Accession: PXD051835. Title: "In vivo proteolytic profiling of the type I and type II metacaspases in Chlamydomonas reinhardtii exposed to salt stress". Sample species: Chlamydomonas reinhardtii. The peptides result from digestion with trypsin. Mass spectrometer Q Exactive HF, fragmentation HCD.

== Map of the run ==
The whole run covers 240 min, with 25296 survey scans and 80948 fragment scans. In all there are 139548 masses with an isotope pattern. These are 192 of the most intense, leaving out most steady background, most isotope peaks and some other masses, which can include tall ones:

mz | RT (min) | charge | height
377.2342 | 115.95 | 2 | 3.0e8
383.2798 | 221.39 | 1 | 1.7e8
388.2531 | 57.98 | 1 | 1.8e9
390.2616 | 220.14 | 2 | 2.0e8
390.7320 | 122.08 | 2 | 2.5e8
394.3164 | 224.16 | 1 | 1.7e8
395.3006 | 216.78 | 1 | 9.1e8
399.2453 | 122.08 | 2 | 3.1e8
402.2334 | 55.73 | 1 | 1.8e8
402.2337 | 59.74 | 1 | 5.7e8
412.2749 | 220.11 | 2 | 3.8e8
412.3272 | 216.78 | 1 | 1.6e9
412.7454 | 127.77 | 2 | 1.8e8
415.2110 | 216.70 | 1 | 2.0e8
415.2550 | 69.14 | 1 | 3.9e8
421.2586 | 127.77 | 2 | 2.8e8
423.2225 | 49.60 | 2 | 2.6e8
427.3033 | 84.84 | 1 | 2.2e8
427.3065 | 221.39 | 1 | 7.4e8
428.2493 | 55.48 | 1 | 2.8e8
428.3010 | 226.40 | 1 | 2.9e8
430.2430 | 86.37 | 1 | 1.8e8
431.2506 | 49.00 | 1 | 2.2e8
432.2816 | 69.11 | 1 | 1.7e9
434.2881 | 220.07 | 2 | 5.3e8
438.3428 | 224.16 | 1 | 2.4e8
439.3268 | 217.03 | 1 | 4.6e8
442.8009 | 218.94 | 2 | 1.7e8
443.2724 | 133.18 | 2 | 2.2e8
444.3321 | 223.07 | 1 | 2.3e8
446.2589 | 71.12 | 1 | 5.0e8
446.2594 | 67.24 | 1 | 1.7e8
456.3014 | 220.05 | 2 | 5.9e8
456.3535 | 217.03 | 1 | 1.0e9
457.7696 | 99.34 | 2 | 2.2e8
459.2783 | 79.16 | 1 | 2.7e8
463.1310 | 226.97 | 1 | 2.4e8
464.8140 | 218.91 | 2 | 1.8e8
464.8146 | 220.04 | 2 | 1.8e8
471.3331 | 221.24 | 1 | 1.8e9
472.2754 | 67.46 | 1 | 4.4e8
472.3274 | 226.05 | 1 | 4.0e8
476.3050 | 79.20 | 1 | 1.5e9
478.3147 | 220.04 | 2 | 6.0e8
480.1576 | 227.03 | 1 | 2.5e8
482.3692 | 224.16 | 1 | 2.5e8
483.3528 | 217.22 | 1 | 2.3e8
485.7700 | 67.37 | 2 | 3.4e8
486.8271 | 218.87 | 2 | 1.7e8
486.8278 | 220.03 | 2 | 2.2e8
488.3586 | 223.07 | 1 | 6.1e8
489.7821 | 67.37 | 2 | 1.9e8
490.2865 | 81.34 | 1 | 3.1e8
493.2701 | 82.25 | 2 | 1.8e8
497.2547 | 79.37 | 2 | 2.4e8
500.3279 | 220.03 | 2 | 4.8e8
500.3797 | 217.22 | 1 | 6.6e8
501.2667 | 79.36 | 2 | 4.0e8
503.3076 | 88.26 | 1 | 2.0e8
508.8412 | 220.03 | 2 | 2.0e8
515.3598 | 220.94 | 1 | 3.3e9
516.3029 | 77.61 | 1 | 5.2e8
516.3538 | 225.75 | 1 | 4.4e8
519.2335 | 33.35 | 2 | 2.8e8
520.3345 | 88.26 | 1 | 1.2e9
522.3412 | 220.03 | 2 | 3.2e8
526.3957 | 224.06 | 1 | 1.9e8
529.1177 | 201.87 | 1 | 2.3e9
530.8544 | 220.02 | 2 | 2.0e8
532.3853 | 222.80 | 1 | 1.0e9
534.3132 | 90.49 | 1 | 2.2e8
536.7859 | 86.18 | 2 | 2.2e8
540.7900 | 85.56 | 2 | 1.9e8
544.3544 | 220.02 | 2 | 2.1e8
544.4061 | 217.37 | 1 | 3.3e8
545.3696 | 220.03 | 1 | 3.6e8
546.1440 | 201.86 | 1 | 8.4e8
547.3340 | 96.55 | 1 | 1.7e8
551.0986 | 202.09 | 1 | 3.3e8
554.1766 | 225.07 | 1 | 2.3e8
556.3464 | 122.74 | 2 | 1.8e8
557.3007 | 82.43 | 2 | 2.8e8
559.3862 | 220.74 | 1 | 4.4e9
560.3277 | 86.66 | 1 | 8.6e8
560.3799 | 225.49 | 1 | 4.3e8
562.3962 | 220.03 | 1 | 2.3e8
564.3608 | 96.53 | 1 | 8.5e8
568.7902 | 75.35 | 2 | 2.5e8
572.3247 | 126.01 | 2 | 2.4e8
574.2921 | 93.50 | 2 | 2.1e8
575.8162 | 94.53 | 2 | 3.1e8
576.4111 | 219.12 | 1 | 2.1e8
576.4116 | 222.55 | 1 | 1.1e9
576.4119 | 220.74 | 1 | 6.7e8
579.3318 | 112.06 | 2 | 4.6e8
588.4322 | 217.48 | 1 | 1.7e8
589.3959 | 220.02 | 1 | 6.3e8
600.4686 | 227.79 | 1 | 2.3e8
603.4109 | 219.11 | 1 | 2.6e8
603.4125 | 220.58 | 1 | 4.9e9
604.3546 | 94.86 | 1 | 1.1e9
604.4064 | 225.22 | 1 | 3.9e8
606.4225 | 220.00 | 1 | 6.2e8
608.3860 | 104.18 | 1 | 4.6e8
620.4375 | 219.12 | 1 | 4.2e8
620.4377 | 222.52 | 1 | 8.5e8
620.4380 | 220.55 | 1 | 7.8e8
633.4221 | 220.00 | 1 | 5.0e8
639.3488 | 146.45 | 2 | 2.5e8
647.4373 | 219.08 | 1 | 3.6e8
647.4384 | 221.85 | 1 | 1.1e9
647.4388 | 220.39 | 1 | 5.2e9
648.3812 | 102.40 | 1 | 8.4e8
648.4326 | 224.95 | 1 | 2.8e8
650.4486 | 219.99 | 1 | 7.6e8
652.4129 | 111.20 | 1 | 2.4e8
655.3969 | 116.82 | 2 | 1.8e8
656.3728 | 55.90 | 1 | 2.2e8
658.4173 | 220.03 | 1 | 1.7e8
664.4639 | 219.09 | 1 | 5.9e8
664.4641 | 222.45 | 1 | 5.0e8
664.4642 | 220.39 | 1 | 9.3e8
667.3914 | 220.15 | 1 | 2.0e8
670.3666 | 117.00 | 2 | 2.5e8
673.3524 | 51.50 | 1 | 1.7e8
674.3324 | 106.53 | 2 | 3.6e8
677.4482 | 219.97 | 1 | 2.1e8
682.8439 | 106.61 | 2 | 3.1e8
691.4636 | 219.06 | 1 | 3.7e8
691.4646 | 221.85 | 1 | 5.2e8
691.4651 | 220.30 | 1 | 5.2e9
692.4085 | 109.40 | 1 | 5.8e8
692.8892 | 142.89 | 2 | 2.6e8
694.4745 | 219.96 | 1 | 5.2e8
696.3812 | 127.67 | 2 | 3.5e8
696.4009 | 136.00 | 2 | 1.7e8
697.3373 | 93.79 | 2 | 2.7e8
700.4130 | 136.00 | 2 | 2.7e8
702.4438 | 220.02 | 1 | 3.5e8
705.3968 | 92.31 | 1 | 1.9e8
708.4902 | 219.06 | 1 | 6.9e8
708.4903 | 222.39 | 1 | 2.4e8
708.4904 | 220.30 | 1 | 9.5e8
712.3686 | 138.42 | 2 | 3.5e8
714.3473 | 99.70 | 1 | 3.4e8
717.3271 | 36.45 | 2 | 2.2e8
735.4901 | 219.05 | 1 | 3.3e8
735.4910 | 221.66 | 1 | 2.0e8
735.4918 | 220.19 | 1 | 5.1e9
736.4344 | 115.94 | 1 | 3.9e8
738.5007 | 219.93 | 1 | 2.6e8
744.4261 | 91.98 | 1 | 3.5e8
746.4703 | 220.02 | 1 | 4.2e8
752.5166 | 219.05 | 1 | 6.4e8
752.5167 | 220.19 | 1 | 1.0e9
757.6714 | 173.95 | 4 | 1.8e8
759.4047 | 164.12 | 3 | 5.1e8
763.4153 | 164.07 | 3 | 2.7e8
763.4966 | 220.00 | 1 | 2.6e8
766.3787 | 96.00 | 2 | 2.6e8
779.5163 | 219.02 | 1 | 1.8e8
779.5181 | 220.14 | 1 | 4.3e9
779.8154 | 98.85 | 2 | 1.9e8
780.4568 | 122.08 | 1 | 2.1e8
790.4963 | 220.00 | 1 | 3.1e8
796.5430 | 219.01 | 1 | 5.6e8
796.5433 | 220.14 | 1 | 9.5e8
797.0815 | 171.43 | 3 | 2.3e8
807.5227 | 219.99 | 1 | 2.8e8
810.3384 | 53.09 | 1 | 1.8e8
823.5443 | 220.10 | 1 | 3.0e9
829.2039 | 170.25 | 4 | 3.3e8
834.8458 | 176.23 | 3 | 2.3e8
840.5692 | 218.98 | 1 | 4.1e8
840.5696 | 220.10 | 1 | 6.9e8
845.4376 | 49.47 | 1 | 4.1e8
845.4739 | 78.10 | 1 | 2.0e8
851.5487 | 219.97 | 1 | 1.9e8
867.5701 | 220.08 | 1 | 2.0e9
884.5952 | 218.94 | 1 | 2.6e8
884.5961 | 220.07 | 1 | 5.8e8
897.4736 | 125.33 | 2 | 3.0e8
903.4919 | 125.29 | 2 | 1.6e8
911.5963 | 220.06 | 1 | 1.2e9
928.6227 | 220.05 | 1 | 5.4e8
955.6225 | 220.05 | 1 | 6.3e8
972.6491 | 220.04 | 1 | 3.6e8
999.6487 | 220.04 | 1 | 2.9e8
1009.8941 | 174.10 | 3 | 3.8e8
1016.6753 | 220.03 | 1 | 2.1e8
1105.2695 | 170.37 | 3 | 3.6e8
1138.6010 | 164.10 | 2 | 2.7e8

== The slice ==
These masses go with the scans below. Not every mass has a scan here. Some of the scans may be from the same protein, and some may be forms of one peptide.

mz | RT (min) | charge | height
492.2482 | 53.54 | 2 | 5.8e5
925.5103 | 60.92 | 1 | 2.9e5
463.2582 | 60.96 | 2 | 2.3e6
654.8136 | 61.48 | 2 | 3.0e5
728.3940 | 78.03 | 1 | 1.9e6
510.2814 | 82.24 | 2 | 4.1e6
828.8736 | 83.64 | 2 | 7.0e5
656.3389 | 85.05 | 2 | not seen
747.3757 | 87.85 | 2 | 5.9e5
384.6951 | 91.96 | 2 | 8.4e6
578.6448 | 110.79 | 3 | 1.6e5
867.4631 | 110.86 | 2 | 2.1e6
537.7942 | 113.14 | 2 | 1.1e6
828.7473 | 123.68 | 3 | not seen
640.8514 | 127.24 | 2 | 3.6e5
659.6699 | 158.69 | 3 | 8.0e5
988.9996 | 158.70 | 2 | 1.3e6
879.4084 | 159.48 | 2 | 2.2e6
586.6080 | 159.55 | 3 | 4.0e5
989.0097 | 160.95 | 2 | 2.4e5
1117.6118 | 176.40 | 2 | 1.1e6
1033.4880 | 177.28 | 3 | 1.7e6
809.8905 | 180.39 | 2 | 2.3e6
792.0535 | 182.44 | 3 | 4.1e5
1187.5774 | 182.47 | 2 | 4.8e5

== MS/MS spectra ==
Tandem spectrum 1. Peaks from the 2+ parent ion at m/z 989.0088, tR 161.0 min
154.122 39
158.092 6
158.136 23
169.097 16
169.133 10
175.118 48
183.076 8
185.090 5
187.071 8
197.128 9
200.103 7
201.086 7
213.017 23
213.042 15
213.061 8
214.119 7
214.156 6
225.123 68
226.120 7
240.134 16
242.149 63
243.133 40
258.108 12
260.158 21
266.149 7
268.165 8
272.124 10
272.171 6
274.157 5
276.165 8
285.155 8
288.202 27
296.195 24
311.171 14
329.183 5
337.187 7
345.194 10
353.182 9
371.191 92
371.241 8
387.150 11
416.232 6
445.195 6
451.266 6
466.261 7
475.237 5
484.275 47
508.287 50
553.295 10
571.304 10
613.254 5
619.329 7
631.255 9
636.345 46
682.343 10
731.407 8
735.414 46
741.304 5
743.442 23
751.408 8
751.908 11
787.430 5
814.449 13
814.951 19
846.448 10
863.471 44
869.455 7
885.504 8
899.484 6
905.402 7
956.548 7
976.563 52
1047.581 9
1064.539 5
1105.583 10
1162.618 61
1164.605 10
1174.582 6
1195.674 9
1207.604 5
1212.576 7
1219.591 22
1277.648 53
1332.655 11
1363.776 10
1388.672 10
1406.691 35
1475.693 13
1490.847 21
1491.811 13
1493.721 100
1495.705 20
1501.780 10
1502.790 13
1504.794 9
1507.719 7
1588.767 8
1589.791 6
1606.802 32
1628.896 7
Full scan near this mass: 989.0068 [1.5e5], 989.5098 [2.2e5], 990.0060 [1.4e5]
Interpretation: [Acetyl]-SIQLSEDGELQVQGYLR (99%)
Marked peaks: y13 (1493.72) | b3 (371.19) | b2-18 (225.12) | int IQ (242.15) | y10 (1162.62) | y11 (1277.65) | y8 (976.56) | y4 (508.29) | y1 (175.12) | b4 (484.28) | y6 (735.41) | y5 (636.35) | y7 (863.47) | b2 (243.13) | y12 (1406.69) | y14 (1606.80) | y2 (288.20) | int QLS-18 (311.17) | b5 (571.30) | y12-18 (1388.67) | b6-18 (682.34) | y7-17 (846.45) | b3-18 (353.18) | int GE (187.07) | int VQG (285.16) | b4-18 (466.26) | y14-17 (1589.79) | y3 (451.27) | y1-17 (158.09) | int IQ-28 (214.16) | int LSED (445.20) | int QLS (329.18)

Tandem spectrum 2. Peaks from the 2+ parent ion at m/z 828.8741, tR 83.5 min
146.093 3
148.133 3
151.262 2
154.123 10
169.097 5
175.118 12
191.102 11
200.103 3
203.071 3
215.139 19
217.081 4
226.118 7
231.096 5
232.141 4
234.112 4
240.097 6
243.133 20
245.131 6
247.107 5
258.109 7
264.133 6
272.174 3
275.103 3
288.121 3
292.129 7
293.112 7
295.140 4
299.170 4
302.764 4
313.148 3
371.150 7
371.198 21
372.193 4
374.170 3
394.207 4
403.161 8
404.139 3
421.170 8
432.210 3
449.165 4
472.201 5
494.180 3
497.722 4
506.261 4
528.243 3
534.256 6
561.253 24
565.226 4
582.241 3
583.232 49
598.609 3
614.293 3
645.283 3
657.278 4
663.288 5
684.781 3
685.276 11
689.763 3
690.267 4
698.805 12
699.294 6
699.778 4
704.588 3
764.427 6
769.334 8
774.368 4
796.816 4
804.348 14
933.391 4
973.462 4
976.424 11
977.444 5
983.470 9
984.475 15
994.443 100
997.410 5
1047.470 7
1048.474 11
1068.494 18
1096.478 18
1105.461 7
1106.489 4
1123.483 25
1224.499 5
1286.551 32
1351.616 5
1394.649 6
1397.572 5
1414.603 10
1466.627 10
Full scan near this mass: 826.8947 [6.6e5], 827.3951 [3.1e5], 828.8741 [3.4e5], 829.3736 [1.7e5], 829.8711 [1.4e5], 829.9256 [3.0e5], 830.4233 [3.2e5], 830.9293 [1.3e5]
Interpretation: unidentified

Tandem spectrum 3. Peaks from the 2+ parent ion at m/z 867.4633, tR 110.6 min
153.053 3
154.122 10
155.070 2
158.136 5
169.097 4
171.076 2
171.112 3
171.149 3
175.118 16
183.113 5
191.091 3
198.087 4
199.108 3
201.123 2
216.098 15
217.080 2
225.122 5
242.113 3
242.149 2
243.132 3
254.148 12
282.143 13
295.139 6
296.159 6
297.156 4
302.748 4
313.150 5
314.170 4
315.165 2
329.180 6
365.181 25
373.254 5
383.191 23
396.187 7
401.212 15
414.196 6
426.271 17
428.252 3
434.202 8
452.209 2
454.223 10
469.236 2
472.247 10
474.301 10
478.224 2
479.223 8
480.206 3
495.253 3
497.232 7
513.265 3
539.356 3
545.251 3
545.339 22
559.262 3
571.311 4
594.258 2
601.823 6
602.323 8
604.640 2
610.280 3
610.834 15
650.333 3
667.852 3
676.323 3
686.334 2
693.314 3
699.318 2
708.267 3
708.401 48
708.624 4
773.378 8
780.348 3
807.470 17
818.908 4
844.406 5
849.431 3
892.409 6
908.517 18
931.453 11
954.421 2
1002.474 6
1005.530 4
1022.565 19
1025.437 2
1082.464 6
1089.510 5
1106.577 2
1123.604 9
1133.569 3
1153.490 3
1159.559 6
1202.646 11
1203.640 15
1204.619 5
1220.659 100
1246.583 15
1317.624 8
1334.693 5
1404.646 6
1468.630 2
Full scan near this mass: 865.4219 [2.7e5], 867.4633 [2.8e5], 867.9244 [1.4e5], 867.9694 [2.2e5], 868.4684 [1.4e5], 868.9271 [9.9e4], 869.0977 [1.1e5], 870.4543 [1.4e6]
Interpretation: QAVTNPTNTVYATK[Butyryl]R (90%)
Marked peaks: y10 (1220.66) | y5 (708.40) | b4-17 (383.19) | y4 (545.34) | y8 (1022.57) | y7 (908.52) | y6 (807.47) | y1 (175.12) | y10(2+) (610.83) | y10-17 (1203.64) | int TN (216.10) | b3-17 (282.14) | y10-18 (1202.65) | y3 (474.30) | y9 (1123.60) | y10-17(2+) (602.32) | b5-17 (497.23) | y10-18(2+) (601.82) | int TNPT (414.20) | int TNP-18 (295.14) | y11 (1334.69) | int VT-18 (183.11) | int TNP (313.15) | y2 (373.25) | int VTN-18 (297.16) | y8-17 (1005.53) | int TN-18 (198.09) | int AV (171.11) | int PT (199.11) | int PTNTV (513.27) | int PTNTVY (676.32) | y11(2+) (667.85) | int VT (201.12) | y9-17 (1106.58) | int VTN (315.17)

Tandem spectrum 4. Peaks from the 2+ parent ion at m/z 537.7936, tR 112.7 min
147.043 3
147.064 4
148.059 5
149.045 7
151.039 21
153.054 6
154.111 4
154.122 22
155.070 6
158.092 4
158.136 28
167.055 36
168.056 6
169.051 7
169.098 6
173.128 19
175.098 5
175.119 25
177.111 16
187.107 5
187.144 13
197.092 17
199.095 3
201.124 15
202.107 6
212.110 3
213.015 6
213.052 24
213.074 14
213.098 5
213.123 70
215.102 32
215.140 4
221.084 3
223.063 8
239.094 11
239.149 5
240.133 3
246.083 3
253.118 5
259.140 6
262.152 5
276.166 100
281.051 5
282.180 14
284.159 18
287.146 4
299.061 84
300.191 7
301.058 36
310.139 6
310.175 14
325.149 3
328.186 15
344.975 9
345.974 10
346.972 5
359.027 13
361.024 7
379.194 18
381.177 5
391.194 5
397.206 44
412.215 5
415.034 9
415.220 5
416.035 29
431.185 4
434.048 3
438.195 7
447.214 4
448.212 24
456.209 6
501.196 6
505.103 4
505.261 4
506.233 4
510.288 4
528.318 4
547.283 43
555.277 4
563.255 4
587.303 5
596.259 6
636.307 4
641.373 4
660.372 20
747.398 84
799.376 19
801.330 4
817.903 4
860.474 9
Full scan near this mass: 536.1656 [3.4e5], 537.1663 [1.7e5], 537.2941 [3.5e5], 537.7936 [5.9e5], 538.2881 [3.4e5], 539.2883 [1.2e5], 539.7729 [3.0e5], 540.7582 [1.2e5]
Interpretation: [Acetyl]-ATLSIVGDTR (99%)
Marked peaks: y2 (276.17) | y7 (747.40) | b4-18 (397.21) | y5 (547.28) | b2 (215.10) | y1 (175.12) | y4 (448.21) | y6 (660.37) | b2-18 (197.09) | b3 (328.19) | b3-18 (310.18) | y8 (860.47) | a3 (300.19) | y2-17 (259.14) | y3 (391.19) | a2 (187.11) | b4 (415.22) | b5-18 (510.29) | y1-17 (158.09) | y4-17 (431.19)

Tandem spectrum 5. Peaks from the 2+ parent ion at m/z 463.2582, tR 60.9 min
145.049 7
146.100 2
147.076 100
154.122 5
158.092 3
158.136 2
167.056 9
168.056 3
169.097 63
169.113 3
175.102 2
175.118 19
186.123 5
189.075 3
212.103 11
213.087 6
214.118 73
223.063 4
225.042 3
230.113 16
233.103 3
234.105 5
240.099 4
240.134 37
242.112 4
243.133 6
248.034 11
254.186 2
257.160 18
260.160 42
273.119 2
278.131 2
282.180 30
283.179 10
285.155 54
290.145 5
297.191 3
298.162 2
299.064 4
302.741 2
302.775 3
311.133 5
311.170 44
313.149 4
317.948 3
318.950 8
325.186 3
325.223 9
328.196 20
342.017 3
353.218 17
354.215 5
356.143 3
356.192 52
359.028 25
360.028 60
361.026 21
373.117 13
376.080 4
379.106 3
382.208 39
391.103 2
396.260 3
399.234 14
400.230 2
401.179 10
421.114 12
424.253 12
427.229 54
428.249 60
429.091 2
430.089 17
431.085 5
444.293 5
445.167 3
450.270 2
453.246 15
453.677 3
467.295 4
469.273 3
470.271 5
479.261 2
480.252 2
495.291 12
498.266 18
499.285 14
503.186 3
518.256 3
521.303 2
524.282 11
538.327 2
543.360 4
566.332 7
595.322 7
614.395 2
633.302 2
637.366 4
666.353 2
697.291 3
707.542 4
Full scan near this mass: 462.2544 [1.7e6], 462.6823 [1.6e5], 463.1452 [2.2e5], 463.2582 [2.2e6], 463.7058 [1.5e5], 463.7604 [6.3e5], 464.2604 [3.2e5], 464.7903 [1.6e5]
Interpretation: AAAAAAAPALQ (99%)
Marked peaks: y1 (147.08) | b3 (214.12) | y4 (428.25) | b4 (285.16) | b6 (427.23) | b5 (356.19) | int AAAP (311.17) | y2 (260.16) | int AAP (240.13) | int PAL (282.18) | a5 (328.20) | a4 (257.16) | b7 (498.27) | int APAL (353.22) | a6 (399.23) | y5 (499.29) | b8 (595.32) | y2-17 (243.13) | a3 (186.12) | a7 (470.27) | b7-18 (480.25) | b9 (666.35)

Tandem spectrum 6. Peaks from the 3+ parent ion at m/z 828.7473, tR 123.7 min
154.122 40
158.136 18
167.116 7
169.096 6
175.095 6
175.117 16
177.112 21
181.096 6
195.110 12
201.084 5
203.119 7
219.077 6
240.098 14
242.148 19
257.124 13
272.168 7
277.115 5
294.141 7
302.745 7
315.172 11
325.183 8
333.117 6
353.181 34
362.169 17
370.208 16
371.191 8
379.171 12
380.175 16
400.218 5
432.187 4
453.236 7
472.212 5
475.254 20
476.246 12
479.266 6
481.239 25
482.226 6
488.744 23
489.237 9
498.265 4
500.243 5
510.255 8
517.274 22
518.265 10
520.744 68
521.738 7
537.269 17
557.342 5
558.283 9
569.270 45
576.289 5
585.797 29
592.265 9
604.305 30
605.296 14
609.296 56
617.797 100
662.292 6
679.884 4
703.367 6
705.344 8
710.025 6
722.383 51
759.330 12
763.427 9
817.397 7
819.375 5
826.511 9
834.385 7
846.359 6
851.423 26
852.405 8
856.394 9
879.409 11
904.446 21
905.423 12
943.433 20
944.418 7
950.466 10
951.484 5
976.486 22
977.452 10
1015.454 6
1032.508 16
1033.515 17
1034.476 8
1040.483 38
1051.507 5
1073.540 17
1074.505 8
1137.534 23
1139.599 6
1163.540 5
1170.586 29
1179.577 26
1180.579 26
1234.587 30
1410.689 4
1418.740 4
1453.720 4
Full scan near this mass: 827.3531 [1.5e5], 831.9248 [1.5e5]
Interpretation: [Gln->pyro-Glu]-QQLQQLEVSAAAPPPPSPPADGM[Oxidation]R (99%)
Marked peaks: y12(2+) (617.80) | y10(2+) (520.74) | b5 (609.30) | b6 (722.38) | y11(2+) (569.27) | y10 (1040.48) | b3 (353.18) | y12 (1234.59) | y12-64(2+) (585.80) | y12-64 (1170.59) | b7 (851.42) | b4 (481.24) | y11 (1137.53) | y10-64(2+) (488.74) | y10-64 (976.49) | y9 (943.43) | int QL (242.15) | y11-64 (1073.54) | y11-64(2+) (537.27) | y1 (175.12) | int QLQ (370.21) | y7(2+) (380.18) | b2 (240.10) | int QQ (257.12) | int PPPPS (476.25) | int PP (195.11) | y3 (379.17) | b5-17 (592.27) | a3 (325.18) | int QLE (371.19) | y17(2+) (817.40) | int PP-28 (167.12) | int AP (169.10) | y6 (662.29) | int QLQQ (498.27)

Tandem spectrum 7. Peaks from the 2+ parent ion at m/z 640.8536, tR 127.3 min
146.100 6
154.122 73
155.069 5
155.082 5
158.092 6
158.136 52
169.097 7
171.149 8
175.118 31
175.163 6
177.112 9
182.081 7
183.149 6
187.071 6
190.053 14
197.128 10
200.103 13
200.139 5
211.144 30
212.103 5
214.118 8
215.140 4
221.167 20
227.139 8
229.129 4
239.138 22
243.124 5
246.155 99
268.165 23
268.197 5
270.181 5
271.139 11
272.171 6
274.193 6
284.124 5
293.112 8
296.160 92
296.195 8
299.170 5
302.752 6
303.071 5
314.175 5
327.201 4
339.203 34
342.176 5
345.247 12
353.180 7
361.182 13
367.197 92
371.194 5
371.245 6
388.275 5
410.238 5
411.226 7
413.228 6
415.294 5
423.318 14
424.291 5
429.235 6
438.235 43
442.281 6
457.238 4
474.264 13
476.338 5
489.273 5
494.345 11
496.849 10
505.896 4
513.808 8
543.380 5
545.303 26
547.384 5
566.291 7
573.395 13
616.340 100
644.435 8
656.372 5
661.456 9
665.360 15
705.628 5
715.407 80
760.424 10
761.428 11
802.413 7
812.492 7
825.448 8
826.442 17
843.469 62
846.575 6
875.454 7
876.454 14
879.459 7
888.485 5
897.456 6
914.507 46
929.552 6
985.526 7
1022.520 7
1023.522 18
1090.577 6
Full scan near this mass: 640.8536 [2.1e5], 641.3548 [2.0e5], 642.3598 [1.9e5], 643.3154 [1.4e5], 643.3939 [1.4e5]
Interpretation: [Gln->pyro-Glu]-QLAAAQVAALDAR (99%)
Marked peaks: y6 (616.34) | y2 (246.16) | b3 (296.16) | b4 (367.20) | y7 (715.41) | y8 (843.47) | y9 (914.51) | b5 (438.24) | a4 (339.20) | y1 (175.12) | y5 (545.30) | a3 (268.17) | y8-17 (826.44) | b7 (665.36) | y4 (474.26) | y3 (361.18) | int AQ (200.10) | int AAQ (271.14) | a2 (197.13) | y8-18 (825.45) | int AAA (214.12) | b6 (566.29) | y1-17 (158.09) | int DA (187.07) | y8-18(2+) (413.23) | int AALD (371.19) | a5 (410.24) | int AAAQ (342.18) | int AQV (299.17) | y2-17 (229.13) | y4-17 (457.24) | int LAAA (327.20)

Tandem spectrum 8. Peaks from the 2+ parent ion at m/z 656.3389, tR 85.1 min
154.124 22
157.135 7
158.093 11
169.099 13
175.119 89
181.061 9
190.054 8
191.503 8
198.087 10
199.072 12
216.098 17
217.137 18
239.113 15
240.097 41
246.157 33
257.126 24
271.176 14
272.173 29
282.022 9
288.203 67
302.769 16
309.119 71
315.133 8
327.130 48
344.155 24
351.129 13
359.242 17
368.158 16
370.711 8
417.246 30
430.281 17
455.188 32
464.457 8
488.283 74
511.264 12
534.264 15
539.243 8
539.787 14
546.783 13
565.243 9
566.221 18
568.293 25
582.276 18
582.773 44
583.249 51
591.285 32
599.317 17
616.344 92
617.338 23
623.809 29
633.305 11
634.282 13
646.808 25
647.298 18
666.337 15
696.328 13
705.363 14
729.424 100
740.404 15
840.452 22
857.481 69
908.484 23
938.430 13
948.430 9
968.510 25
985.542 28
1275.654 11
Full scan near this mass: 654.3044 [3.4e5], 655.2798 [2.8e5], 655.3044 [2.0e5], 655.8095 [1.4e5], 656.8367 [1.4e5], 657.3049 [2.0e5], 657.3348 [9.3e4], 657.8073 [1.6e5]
Interpretation: [Gln->pyro-Glu]-QSQQQLQAELR (99%)
Marked peaks: y6 (729.42) | y5 (616.34) | y1 (175.12) | y4 (488.28) | b3-18 (309.12) | y7 (857.48) | y2 (288.20) | b5 (583.25) | b3 (327.13) | b4 (455.19) | y3 (417.25) | y8 (985.54) | y8-17 (968.51) | int QQ (257.13) | int SQQ (344.16) | y7-17 (840.45) | b5-17 (566.22) | int SQ (216.10) | y5-17 (599.32) | y2-17 (271.18) | b6 (696.33) | b2 (199.07) | y1-17 (158.09) | int SQ-18 (198.09) | b2-18 (181.06) | b5-18 (565.24)

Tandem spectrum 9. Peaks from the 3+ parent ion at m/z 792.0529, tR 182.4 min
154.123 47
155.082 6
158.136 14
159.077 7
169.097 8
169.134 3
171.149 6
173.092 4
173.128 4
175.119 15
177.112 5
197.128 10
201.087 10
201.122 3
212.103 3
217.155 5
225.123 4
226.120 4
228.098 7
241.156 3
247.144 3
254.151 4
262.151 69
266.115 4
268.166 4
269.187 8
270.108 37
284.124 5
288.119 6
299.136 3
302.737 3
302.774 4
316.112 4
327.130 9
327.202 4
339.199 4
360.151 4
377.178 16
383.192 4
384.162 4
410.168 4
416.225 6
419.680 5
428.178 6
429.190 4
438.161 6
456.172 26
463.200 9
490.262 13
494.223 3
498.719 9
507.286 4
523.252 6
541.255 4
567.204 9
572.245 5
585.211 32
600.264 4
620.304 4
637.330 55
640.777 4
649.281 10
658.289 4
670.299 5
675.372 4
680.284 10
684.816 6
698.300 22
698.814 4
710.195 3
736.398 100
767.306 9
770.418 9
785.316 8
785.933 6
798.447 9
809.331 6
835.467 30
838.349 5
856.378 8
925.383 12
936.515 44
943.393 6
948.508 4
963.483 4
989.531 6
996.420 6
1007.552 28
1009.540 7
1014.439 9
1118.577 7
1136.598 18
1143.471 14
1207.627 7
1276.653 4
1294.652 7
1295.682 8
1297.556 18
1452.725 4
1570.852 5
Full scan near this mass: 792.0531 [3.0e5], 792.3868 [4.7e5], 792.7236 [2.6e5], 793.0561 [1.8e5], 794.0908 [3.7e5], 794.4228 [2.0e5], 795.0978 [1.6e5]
Interpretation: [Gln->pyro-Glu]-QLPGDGEELSASAEATVVFLDSR (99%)
Marked peaks: y6 (736.40) | y2 (262.15) | y5 (637.33) | y8 (936.52) | int PGD (270.11) | int PGDGEE (585.21) | y7 (835.47) | y9 (1007.55) | int PGDGE (456.17) | y10 (1136.60) | y3 (377.18) | y1 (175.12) | y4 (490.26) | b7 (680.28) | int AE (201.09) | a2 (197.13) | int PGDG (327.13) | y11 (1207.63) | y12 (1294.65) | int SA (159.08) | y10-18 (1118.58) | int SAE (288.12) | y9-18 (989.53) | b8 (809.33) | int PG (155.08) | y12-18 (1276.65) | int LS-28 (173.13) | y14 (1452.73) | b2 (225.12) | int GEE (316.11) | int AT (173.09) | int LPG (268.17) | int LPGD (383.19) | y5-17 (620.30) | y3-17 (360.15) | int VF (247.14) | int LS (201.12) | b5 (494.22)

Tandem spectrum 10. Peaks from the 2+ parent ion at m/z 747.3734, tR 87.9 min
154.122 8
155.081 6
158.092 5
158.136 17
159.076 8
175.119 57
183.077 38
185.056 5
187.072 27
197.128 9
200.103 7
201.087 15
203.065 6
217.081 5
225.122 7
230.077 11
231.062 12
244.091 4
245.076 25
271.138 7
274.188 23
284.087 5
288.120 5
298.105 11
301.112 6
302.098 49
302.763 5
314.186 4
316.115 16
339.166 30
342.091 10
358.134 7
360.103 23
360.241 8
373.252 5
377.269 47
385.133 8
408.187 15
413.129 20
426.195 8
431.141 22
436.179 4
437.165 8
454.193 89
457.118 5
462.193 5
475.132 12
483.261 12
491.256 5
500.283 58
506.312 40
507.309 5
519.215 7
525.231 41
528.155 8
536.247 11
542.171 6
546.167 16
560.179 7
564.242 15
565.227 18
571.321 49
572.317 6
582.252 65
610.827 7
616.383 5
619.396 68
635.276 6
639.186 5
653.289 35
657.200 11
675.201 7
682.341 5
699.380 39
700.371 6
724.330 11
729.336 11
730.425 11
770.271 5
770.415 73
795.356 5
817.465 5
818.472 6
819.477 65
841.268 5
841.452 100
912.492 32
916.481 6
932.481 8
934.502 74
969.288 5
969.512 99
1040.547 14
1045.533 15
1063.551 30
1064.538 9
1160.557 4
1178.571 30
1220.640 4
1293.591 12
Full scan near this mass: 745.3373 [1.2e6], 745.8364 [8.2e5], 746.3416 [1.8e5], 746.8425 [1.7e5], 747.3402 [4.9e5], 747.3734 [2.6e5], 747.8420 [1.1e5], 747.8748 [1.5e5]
Interpretation: [Gln->pyro-Glu]-QLNDAGAAAQAPEVR (99%)
Marked peaks: y8 (841.45) | y10 (969.51) | b4 (454.19) | y7 (770.42) | b6 (582.25) | y4 (500.28) | y1 (175.12) | y5 (571.32) | b5 (525.23) | y6 (699.38) | b7 (653.29) | y9 (912.49) | b3 (339.17) | int DA (187.07) | y2 (274.19) | b6-17 (565.23) | b6-18 (564.24) | y11 (1040.55) | y4-17 (483.26) | b8 (724.33) | int ND (230.08) | a2 (197.13) | b4-17 (437.17) | a4 (426.20) | int DA-28 (159.08) | int AQ (200.10) | int NDAG (358.13) | b2 (225.12) | int AAQ (271.14) | int NDA (301.11) | b7-18 (635.28) | y1-17 (158.09) | b9 (795.36) | int DAG (244.09) | b4-18 (436.18)

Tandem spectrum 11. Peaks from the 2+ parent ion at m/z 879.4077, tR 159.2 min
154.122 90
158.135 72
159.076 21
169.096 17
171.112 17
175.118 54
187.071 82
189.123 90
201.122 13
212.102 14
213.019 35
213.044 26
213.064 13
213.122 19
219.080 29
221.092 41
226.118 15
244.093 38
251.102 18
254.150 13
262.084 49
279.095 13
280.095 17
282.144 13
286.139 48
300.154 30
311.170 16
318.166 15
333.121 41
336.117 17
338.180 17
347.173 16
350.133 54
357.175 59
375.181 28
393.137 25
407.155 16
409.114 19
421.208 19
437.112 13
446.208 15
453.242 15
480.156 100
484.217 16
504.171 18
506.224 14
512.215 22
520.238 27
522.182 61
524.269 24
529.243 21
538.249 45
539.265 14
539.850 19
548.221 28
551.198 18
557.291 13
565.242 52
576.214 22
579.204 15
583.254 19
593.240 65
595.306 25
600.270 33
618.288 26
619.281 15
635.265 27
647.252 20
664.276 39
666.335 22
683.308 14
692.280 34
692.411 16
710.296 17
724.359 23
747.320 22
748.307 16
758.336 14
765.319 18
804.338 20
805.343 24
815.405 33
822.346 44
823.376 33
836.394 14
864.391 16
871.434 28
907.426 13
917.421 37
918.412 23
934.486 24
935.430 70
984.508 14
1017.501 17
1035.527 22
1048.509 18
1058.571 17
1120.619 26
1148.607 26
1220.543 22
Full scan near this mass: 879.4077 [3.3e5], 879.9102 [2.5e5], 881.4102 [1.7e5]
Interpretation: AM[Oxidation]NM[Oxidation]IATGLLGDYGEGL (99%)
Marked peaks: b4 (480.16) | y2 (189.12) | b9 (935.43) | b5 (593.24) | y4-18 (357.18) | int YGE (350.13) | a5 (565.24) | int LGD (286.14) | y5 (538.25) | b8 (822.35) | b3 (333.12) | b6 (664.28) | int GEG (244.09) | b9-18 (917.42) | y7-18 (692.28) | y8 (823.38) | y3-18 (300.15) | b2 (219.08) | y4 (375.18) | b9-64 (871.43) | y5-18 (520.24) | y6-18 (635.27) | int GDYG (393.14) | b9-17 (918.41) | b12 (1220.54) | b5-17 (576.21) | b7-18 (747.32) | b5-64 (529.24) | b6-17 (647.25) | b8-18 (804.34) | b10 (1048.51) | b7 (765.32) | int GDY (336.12) | y7 (710.30) | y2-18 (171.11) | b7-17 (748.31) | int YGEG (407.16) | int NM[Oxidation]IA (446.21) | y3 (318.17) | b10-64 (984.51)

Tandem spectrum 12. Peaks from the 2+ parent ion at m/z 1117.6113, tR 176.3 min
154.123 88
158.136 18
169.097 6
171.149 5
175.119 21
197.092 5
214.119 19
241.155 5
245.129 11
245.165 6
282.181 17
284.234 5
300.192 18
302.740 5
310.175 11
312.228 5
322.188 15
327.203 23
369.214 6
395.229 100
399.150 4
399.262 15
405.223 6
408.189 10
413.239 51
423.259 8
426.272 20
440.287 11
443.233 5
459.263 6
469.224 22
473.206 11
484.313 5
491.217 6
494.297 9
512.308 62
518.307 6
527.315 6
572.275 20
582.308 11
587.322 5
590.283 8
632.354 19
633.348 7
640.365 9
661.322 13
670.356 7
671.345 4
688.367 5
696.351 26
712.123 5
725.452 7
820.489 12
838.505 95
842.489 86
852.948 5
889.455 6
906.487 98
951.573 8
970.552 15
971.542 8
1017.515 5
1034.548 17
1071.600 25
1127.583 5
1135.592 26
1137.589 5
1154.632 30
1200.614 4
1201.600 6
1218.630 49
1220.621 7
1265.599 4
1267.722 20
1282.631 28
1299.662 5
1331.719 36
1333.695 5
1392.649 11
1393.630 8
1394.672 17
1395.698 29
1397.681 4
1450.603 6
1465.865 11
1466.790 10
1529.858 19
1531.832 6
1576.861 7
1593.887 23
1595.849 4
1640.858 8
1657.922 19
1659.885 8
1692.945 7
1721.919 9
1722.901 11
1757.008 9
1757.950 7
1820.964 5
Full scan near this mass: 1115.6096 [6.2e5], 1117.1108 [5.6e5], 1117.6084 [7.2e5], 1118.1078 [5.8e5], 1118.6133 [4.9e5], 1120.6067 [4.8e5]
Interpretation: no reliable match

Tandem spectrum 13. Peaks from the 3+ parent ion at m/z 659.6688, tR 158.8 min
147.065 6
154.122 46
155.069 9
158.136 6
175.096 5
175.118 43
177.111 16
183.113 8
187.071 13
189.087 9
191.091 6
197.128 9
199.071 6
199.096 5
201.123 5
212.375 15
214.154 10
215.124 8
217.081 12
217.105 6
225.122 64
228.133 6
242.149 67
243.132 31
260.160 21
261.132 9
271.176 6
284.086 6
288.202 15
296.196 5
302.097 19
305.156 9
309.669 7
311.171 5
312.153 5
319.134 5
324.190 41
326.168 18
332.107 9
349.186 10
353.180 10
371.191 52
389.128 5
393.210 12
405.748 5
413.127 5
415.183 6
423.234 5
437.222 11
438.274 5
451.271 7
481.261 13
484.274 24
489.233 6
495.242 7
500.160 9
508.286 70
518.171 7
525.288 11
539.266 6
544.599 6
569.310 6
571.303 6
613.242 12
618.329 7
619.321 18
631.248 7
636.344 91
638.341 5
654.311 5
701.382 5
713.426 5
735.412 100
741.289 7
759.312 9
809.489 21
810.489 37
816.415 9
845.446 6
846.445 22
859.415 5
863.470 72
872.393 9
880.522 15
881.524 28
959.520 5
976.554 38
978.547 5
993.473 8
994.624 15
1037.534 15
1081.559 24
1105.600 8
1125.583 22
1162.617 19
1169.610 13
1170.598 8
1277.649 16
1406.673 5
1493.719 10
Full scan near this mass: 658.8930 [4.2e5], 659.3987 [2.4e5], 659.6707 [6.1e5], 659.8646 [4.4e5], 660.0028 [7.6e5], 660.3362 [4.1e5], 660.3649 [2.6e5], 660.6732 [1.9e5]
The same neutral mass as scan 1, in a different charge state, but 2 min earlier. Shared peaks include scan 1's y5, y6, y7, y8, y10, y11, y12 and y13.
Interpretation: [Acetyl]-SIQLSEDGELQVQGYLR (99%)
Marked peaks: y6 (735.41) | y5 (636.34) | y7 (863.47) | y4 (508.29) | int IQ (242.15) | b2-18 (225.12) | b3 (371.19) | y1 (175.12) | y8 (976.55) | b2 (243.13) | b4 (484.27) | y7-17 (846.45) | y10 (1162.62) | int EDG (302.10) | y5-17 (619.32) | y11 (1277.65) | y2 (288.20) | int GE (187.07) | int SE (217.08) | b3-18 (353.18) | y13 (1493.72) | int IQ-28 (214.15) | b8 (872.39) | int SE-28 (189.09) | int SED (332.11) | int LS-18 (183.11) | y9 (1105.60) | int QV (228.13) | b5 (571.30) | y2-17 (271.18) | int SE-18 (199.07) | int DGEL (415.18) | int EDG-18 (284.09) | int LS (201.12) | int SEDG (389.13) | y8-17 (959.52) | y15-17(2+) (859.42) | y12 (1406.67)

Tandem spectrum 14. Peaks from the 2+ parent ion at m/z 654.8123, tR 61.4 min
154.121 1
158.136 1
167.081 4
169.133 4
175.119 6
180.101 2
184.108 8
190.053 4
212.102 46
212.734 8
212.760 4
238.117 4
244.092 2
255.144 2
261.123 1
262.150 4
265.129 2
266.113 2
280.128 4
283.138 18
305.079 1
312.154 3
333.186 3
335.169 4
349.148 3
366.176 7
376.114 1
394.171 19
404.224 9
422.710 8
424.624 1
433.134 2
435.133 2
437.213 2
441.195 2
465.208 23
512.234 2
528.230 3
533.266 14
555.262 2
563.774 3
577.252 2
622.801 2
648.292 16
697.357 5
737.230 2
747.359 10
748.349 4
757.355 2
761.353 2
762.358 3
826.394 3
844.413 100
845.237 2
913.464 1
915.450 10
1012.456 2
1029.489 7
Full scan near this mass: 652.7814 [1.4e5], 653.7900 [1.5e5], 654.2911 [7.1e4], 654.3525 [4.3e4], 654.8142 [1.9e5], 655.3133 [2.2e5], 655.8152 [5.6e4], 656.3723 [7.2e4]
Interpretation: [Gln->pyro-Glu]-QAPNAPVDEAASR (99%)
Marked peaks: y8 (844.41) | int PN (212.10) | b5 (465.21) | b4 (394.17) | int APN (283.14) | y6 (648.29) | y5 (533.27) | y7 (747.36) | y9 (915.45) | y4 (404.22) | y8(2+) (422.71) | int PN-28 (184.11) | y10 (1029.49) | a4 (366.18) | y1 (175.12) | b3 (280.13) | y2 (262.15) | y3 (333.19) | y11(2+) (563.77) | int PVD (312.15) | y10-17 (1012.46) | y11-17(2+) (555.26) | int PVDE (441.20) | int PVDEA (512.23) | a5 (437.21)

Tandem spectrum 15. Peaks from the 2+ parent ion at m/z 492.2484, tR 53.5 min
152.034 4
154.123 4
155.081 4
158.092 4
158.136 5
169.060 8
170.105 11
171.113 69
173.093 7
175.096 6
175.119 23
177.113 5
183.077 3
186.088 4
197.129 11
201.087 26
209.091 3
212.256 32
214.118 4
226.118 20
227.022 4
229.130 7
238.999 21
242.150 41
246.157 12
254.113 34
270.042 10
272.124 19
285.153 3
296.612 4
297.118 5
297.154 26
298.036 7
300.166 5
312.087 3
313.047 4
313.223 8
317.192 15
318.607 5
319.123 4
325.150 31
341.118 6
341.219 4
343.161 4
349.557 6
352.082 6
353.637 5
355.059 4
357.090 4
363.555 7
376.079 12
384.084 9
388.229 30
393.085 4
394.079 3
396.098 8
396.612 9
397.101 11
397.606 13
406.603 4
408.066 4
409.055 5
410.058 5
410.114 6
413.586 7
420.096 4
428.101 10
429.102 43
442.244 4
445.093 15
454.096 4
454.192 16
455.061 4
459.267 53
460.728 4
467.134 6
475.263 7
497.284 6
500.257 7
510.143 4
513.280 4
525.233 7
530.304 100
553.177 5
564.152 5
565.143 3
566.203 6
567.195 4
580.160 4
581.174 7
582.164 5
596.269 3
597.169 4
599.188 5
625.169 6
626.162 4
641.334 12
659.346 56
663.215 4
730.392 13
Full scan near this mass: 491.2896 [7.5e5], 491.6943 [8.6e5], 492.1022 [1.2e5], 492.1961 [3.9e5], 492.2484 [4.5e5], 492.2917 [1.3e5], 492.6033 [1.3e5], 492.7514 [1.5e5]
Interpretation: [Gln->pyro-Glu]-QAAAEAAAAAR (99%)
Marked peaks: y6 (530.30) | y7 (659.35) | y5 (459.27) | b3 (254.11) | b4 (325.15) | y4 (388.23) | a4 (297.15) | y1 (175.12) | a3 (226.12) | int AAE (272.12) | b5 (454.19) | y3 (317.19) | y8 (730.39) | y2 (246.16) | y7-18 (641.33) | b6 (525.23) | y2-17 (229.13) | y3-17 (300.17) | int AAA (214.12) | a2 (155.08) | y1-17 (158.09) | y6-17 (513.28) | int AAAE (343.16) | y5-17 (442.24) | b2 (183.08) | int AAAA (285.15) | b7 (596.27)

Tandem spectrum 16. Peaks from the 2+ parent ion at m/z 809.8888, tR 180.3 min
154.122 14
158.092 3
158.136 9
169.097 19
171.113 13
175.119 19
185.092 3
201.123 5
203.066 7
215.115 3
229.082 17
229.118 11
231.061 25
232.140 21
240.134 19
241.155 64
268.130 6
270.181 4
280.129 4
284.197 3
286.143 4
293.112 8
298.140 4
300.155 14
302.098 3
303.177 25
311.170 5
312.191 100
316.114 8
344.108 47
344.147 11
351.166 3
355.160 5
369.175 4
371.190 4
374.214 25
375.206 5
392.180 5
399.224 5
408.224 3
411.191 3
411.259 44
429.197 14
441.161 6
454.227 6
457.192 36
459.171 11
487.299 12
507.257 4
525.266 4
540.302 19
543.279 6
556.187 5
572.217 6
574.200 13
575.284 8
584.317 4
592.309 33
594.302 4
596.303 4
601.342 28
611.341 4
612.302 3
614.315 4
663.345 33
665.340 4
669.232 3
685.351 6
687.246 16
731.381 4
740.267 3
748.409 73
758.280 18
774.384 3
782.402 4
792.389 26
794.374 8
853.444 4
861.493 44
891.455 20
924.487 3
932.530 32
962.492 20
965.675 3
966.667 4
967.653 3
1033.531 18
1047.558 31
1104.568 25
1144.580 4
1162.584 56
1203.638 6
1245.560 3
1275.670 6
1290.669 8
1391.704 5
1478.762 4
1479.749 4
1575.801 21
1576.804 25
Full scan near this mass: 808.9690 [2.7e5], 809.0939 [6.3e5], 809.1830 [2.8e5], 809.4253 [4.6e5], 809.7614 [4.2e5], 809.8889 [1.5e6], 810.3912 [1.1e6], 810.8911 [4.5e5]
Interpretation: [Acetyl]-ADDLDDALFNLAAGR (99%)
Marked peaks: y7 (748.41) | y11 (1162.58) | b3 (344.11) | y8 (861.49) | b4 (457.19) | y9 (932.53) | y10 (1047.56) | y6 (601.34) | y4 (374.21) | y3 (303.18) | y2 (232.14) | y1 (175.12) | b7 (758.28) | b2 (229.08) | b6 (687.25) | a4 (429.20) | int DAL (300.16) | y5 (487.30) | int DDLD (459.17) | int DDL (344.15) | a3 (316.11) | b5 (572.22) | y12 (1275.67) | y6-17 (584.32) | y11-18 (1144.58) | y7-17 (731.38) | b7-18 (740.27) | y1-17 (158.09) | b6-18 (669.23) | y2-17 (215.12) | b11 (1245.56) | int DDA (302.10)

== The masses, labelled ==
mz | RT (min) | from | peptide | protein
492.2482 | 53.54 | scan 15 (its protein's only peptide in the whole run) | [Gln->pyro-Glu]-QAAAEAAAAAR | Uncharacterized protein (A0A2K3D2T4) (rests on one peptide)
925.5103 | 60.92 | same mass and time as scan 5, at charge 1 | AAAAAAAPALQ | Hcy-binding domain-containing protein (A0A2K3DBI0)
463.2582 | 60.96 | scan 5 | AAAAAAAPALQ | Hcy-binding domain-containing protein (A0A2K3DBI0)
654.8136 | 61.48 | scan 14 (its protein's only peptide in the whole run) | [Gln->pyro-Glu]-QAPNAPVDEAASR | Uncharacterized protein (A0A2K3CRF8) (rests on one peptide)
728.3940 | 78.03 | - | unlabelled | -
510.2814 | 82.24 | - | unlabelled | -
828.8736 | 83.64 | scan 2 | unlabelled | -
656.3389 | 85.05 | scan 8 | [Gln->pyro-Glu]-QSQQQLQAELR | ABM domain-containing protein (A0A2K3CZJ3)
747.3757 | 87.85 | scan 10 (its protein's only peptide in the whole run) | [Gln->pyro-Glu]-QLNDAGAAAQAPEVR | Ubiquinone biosynthesis protein (A0A2K3DF26) (rests on one peptide)
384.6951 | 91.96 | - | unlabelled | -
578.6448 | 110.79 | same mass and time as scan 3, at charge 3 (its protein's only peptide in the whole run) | QAVTNPTNTVYATK[Butyryl]R | Uncharacterized protein (A0A2K3DDD4) (rests on one peptide)
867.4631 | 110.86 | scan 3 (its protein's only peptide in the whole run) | QAVTNPTNTVYATK[Butyryl]R | Uncharacterized protein (A0A2K3DDD4) (rests on one peptide)
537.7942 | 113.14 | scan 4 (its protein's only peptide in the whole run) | [Acetyl]-ATLSIVGDTR | Uncharacterized protein (A0A2K3DH12) (rests on one peptide)
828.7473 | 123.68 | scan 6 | [Gln->pyro-Glu]-QQLQQLEVSAAAPPPPSPPADGM[Oxidation]R | Hcy-binding domain-containing protein (A0A2K3DBI0)
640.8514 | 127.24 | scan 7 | [Gln->pyro-Glu]-QLAAAQVAALDAR | ABM domain-containing protein (A0A2K3CZJ3)
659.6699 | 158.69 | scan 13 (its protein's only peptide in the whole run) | [Acetyl]-SIQLSEDGELQVQGYLR | Leucine zipper transcription factor-like protein 1 (D5LAZ0) (rests on one peptide)
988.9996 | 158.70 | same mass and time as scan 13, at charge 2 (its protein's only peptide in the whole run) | [Acetyl]-SIQLSEDGELQVQGYLR | Leucine zipper transcription factor-like protein 1 (D5LAZ0) (rests on one peptide)
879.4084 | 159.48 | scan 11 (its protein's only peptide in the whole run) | AM[Oxidation]NM[Oxidation]IATGLLGDYGEGL | EF-hand domain-containing protein (A8I1J5) (rests on one peptide)
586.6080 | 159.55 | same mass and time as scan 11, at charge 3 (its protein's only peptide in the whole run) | AM[Oxidation]NM[Oxidation]IATGLLGDYGEGL | EF-hand domain-containing protein (A8I1J5) (rests on one peptide)
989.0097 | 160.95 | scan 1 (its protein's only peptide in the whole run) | [Acetyl]-SIQLSEDGELQVQGYLR | Leucine zipper transcription factor-like protein 1 (D5LAZ0) (rests on one peptide)
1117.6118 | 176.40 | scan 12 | unlabelled | -
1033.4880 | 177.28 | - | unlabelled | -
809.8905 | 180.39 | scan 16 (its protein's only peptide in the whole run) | [Acetyl]-ADDLDDALFNLAAGR | Plus3 domain-containing protein (A0A2K3DYN4) (rests on one peptide)
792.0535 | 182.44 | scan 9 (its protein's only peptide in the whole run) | [Gln->pyro-Glu]-QLPGDGEELSASAEATVVFLDSR | Uncharacterized protein (A0A2K3DT96) (rests on one peptide)
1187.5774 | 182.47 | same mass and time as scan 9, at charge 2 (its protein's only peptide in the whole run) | [Gln->pyro-Glu]-QLPGDGEELSASAEATVVFLDSR | Uncharacterized protein (A0A2K3DT96) (rests on one peptide)

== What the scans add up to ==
- Scans 5 and 6: 2 peptides of Hcy-binding domain-containing protein (CHLRE_10g455650v5, A0A2K3DBI0). These scans cover residues 329-352 and 441-451 of its 451 residues.
- Scans 7 and 8: 2 peptides of ABM domain-containing protein (CHLRE_13g569600v5, A0A2K3CZJ3). These scans cover residues 252-262 and 540-552 of its 711 residues.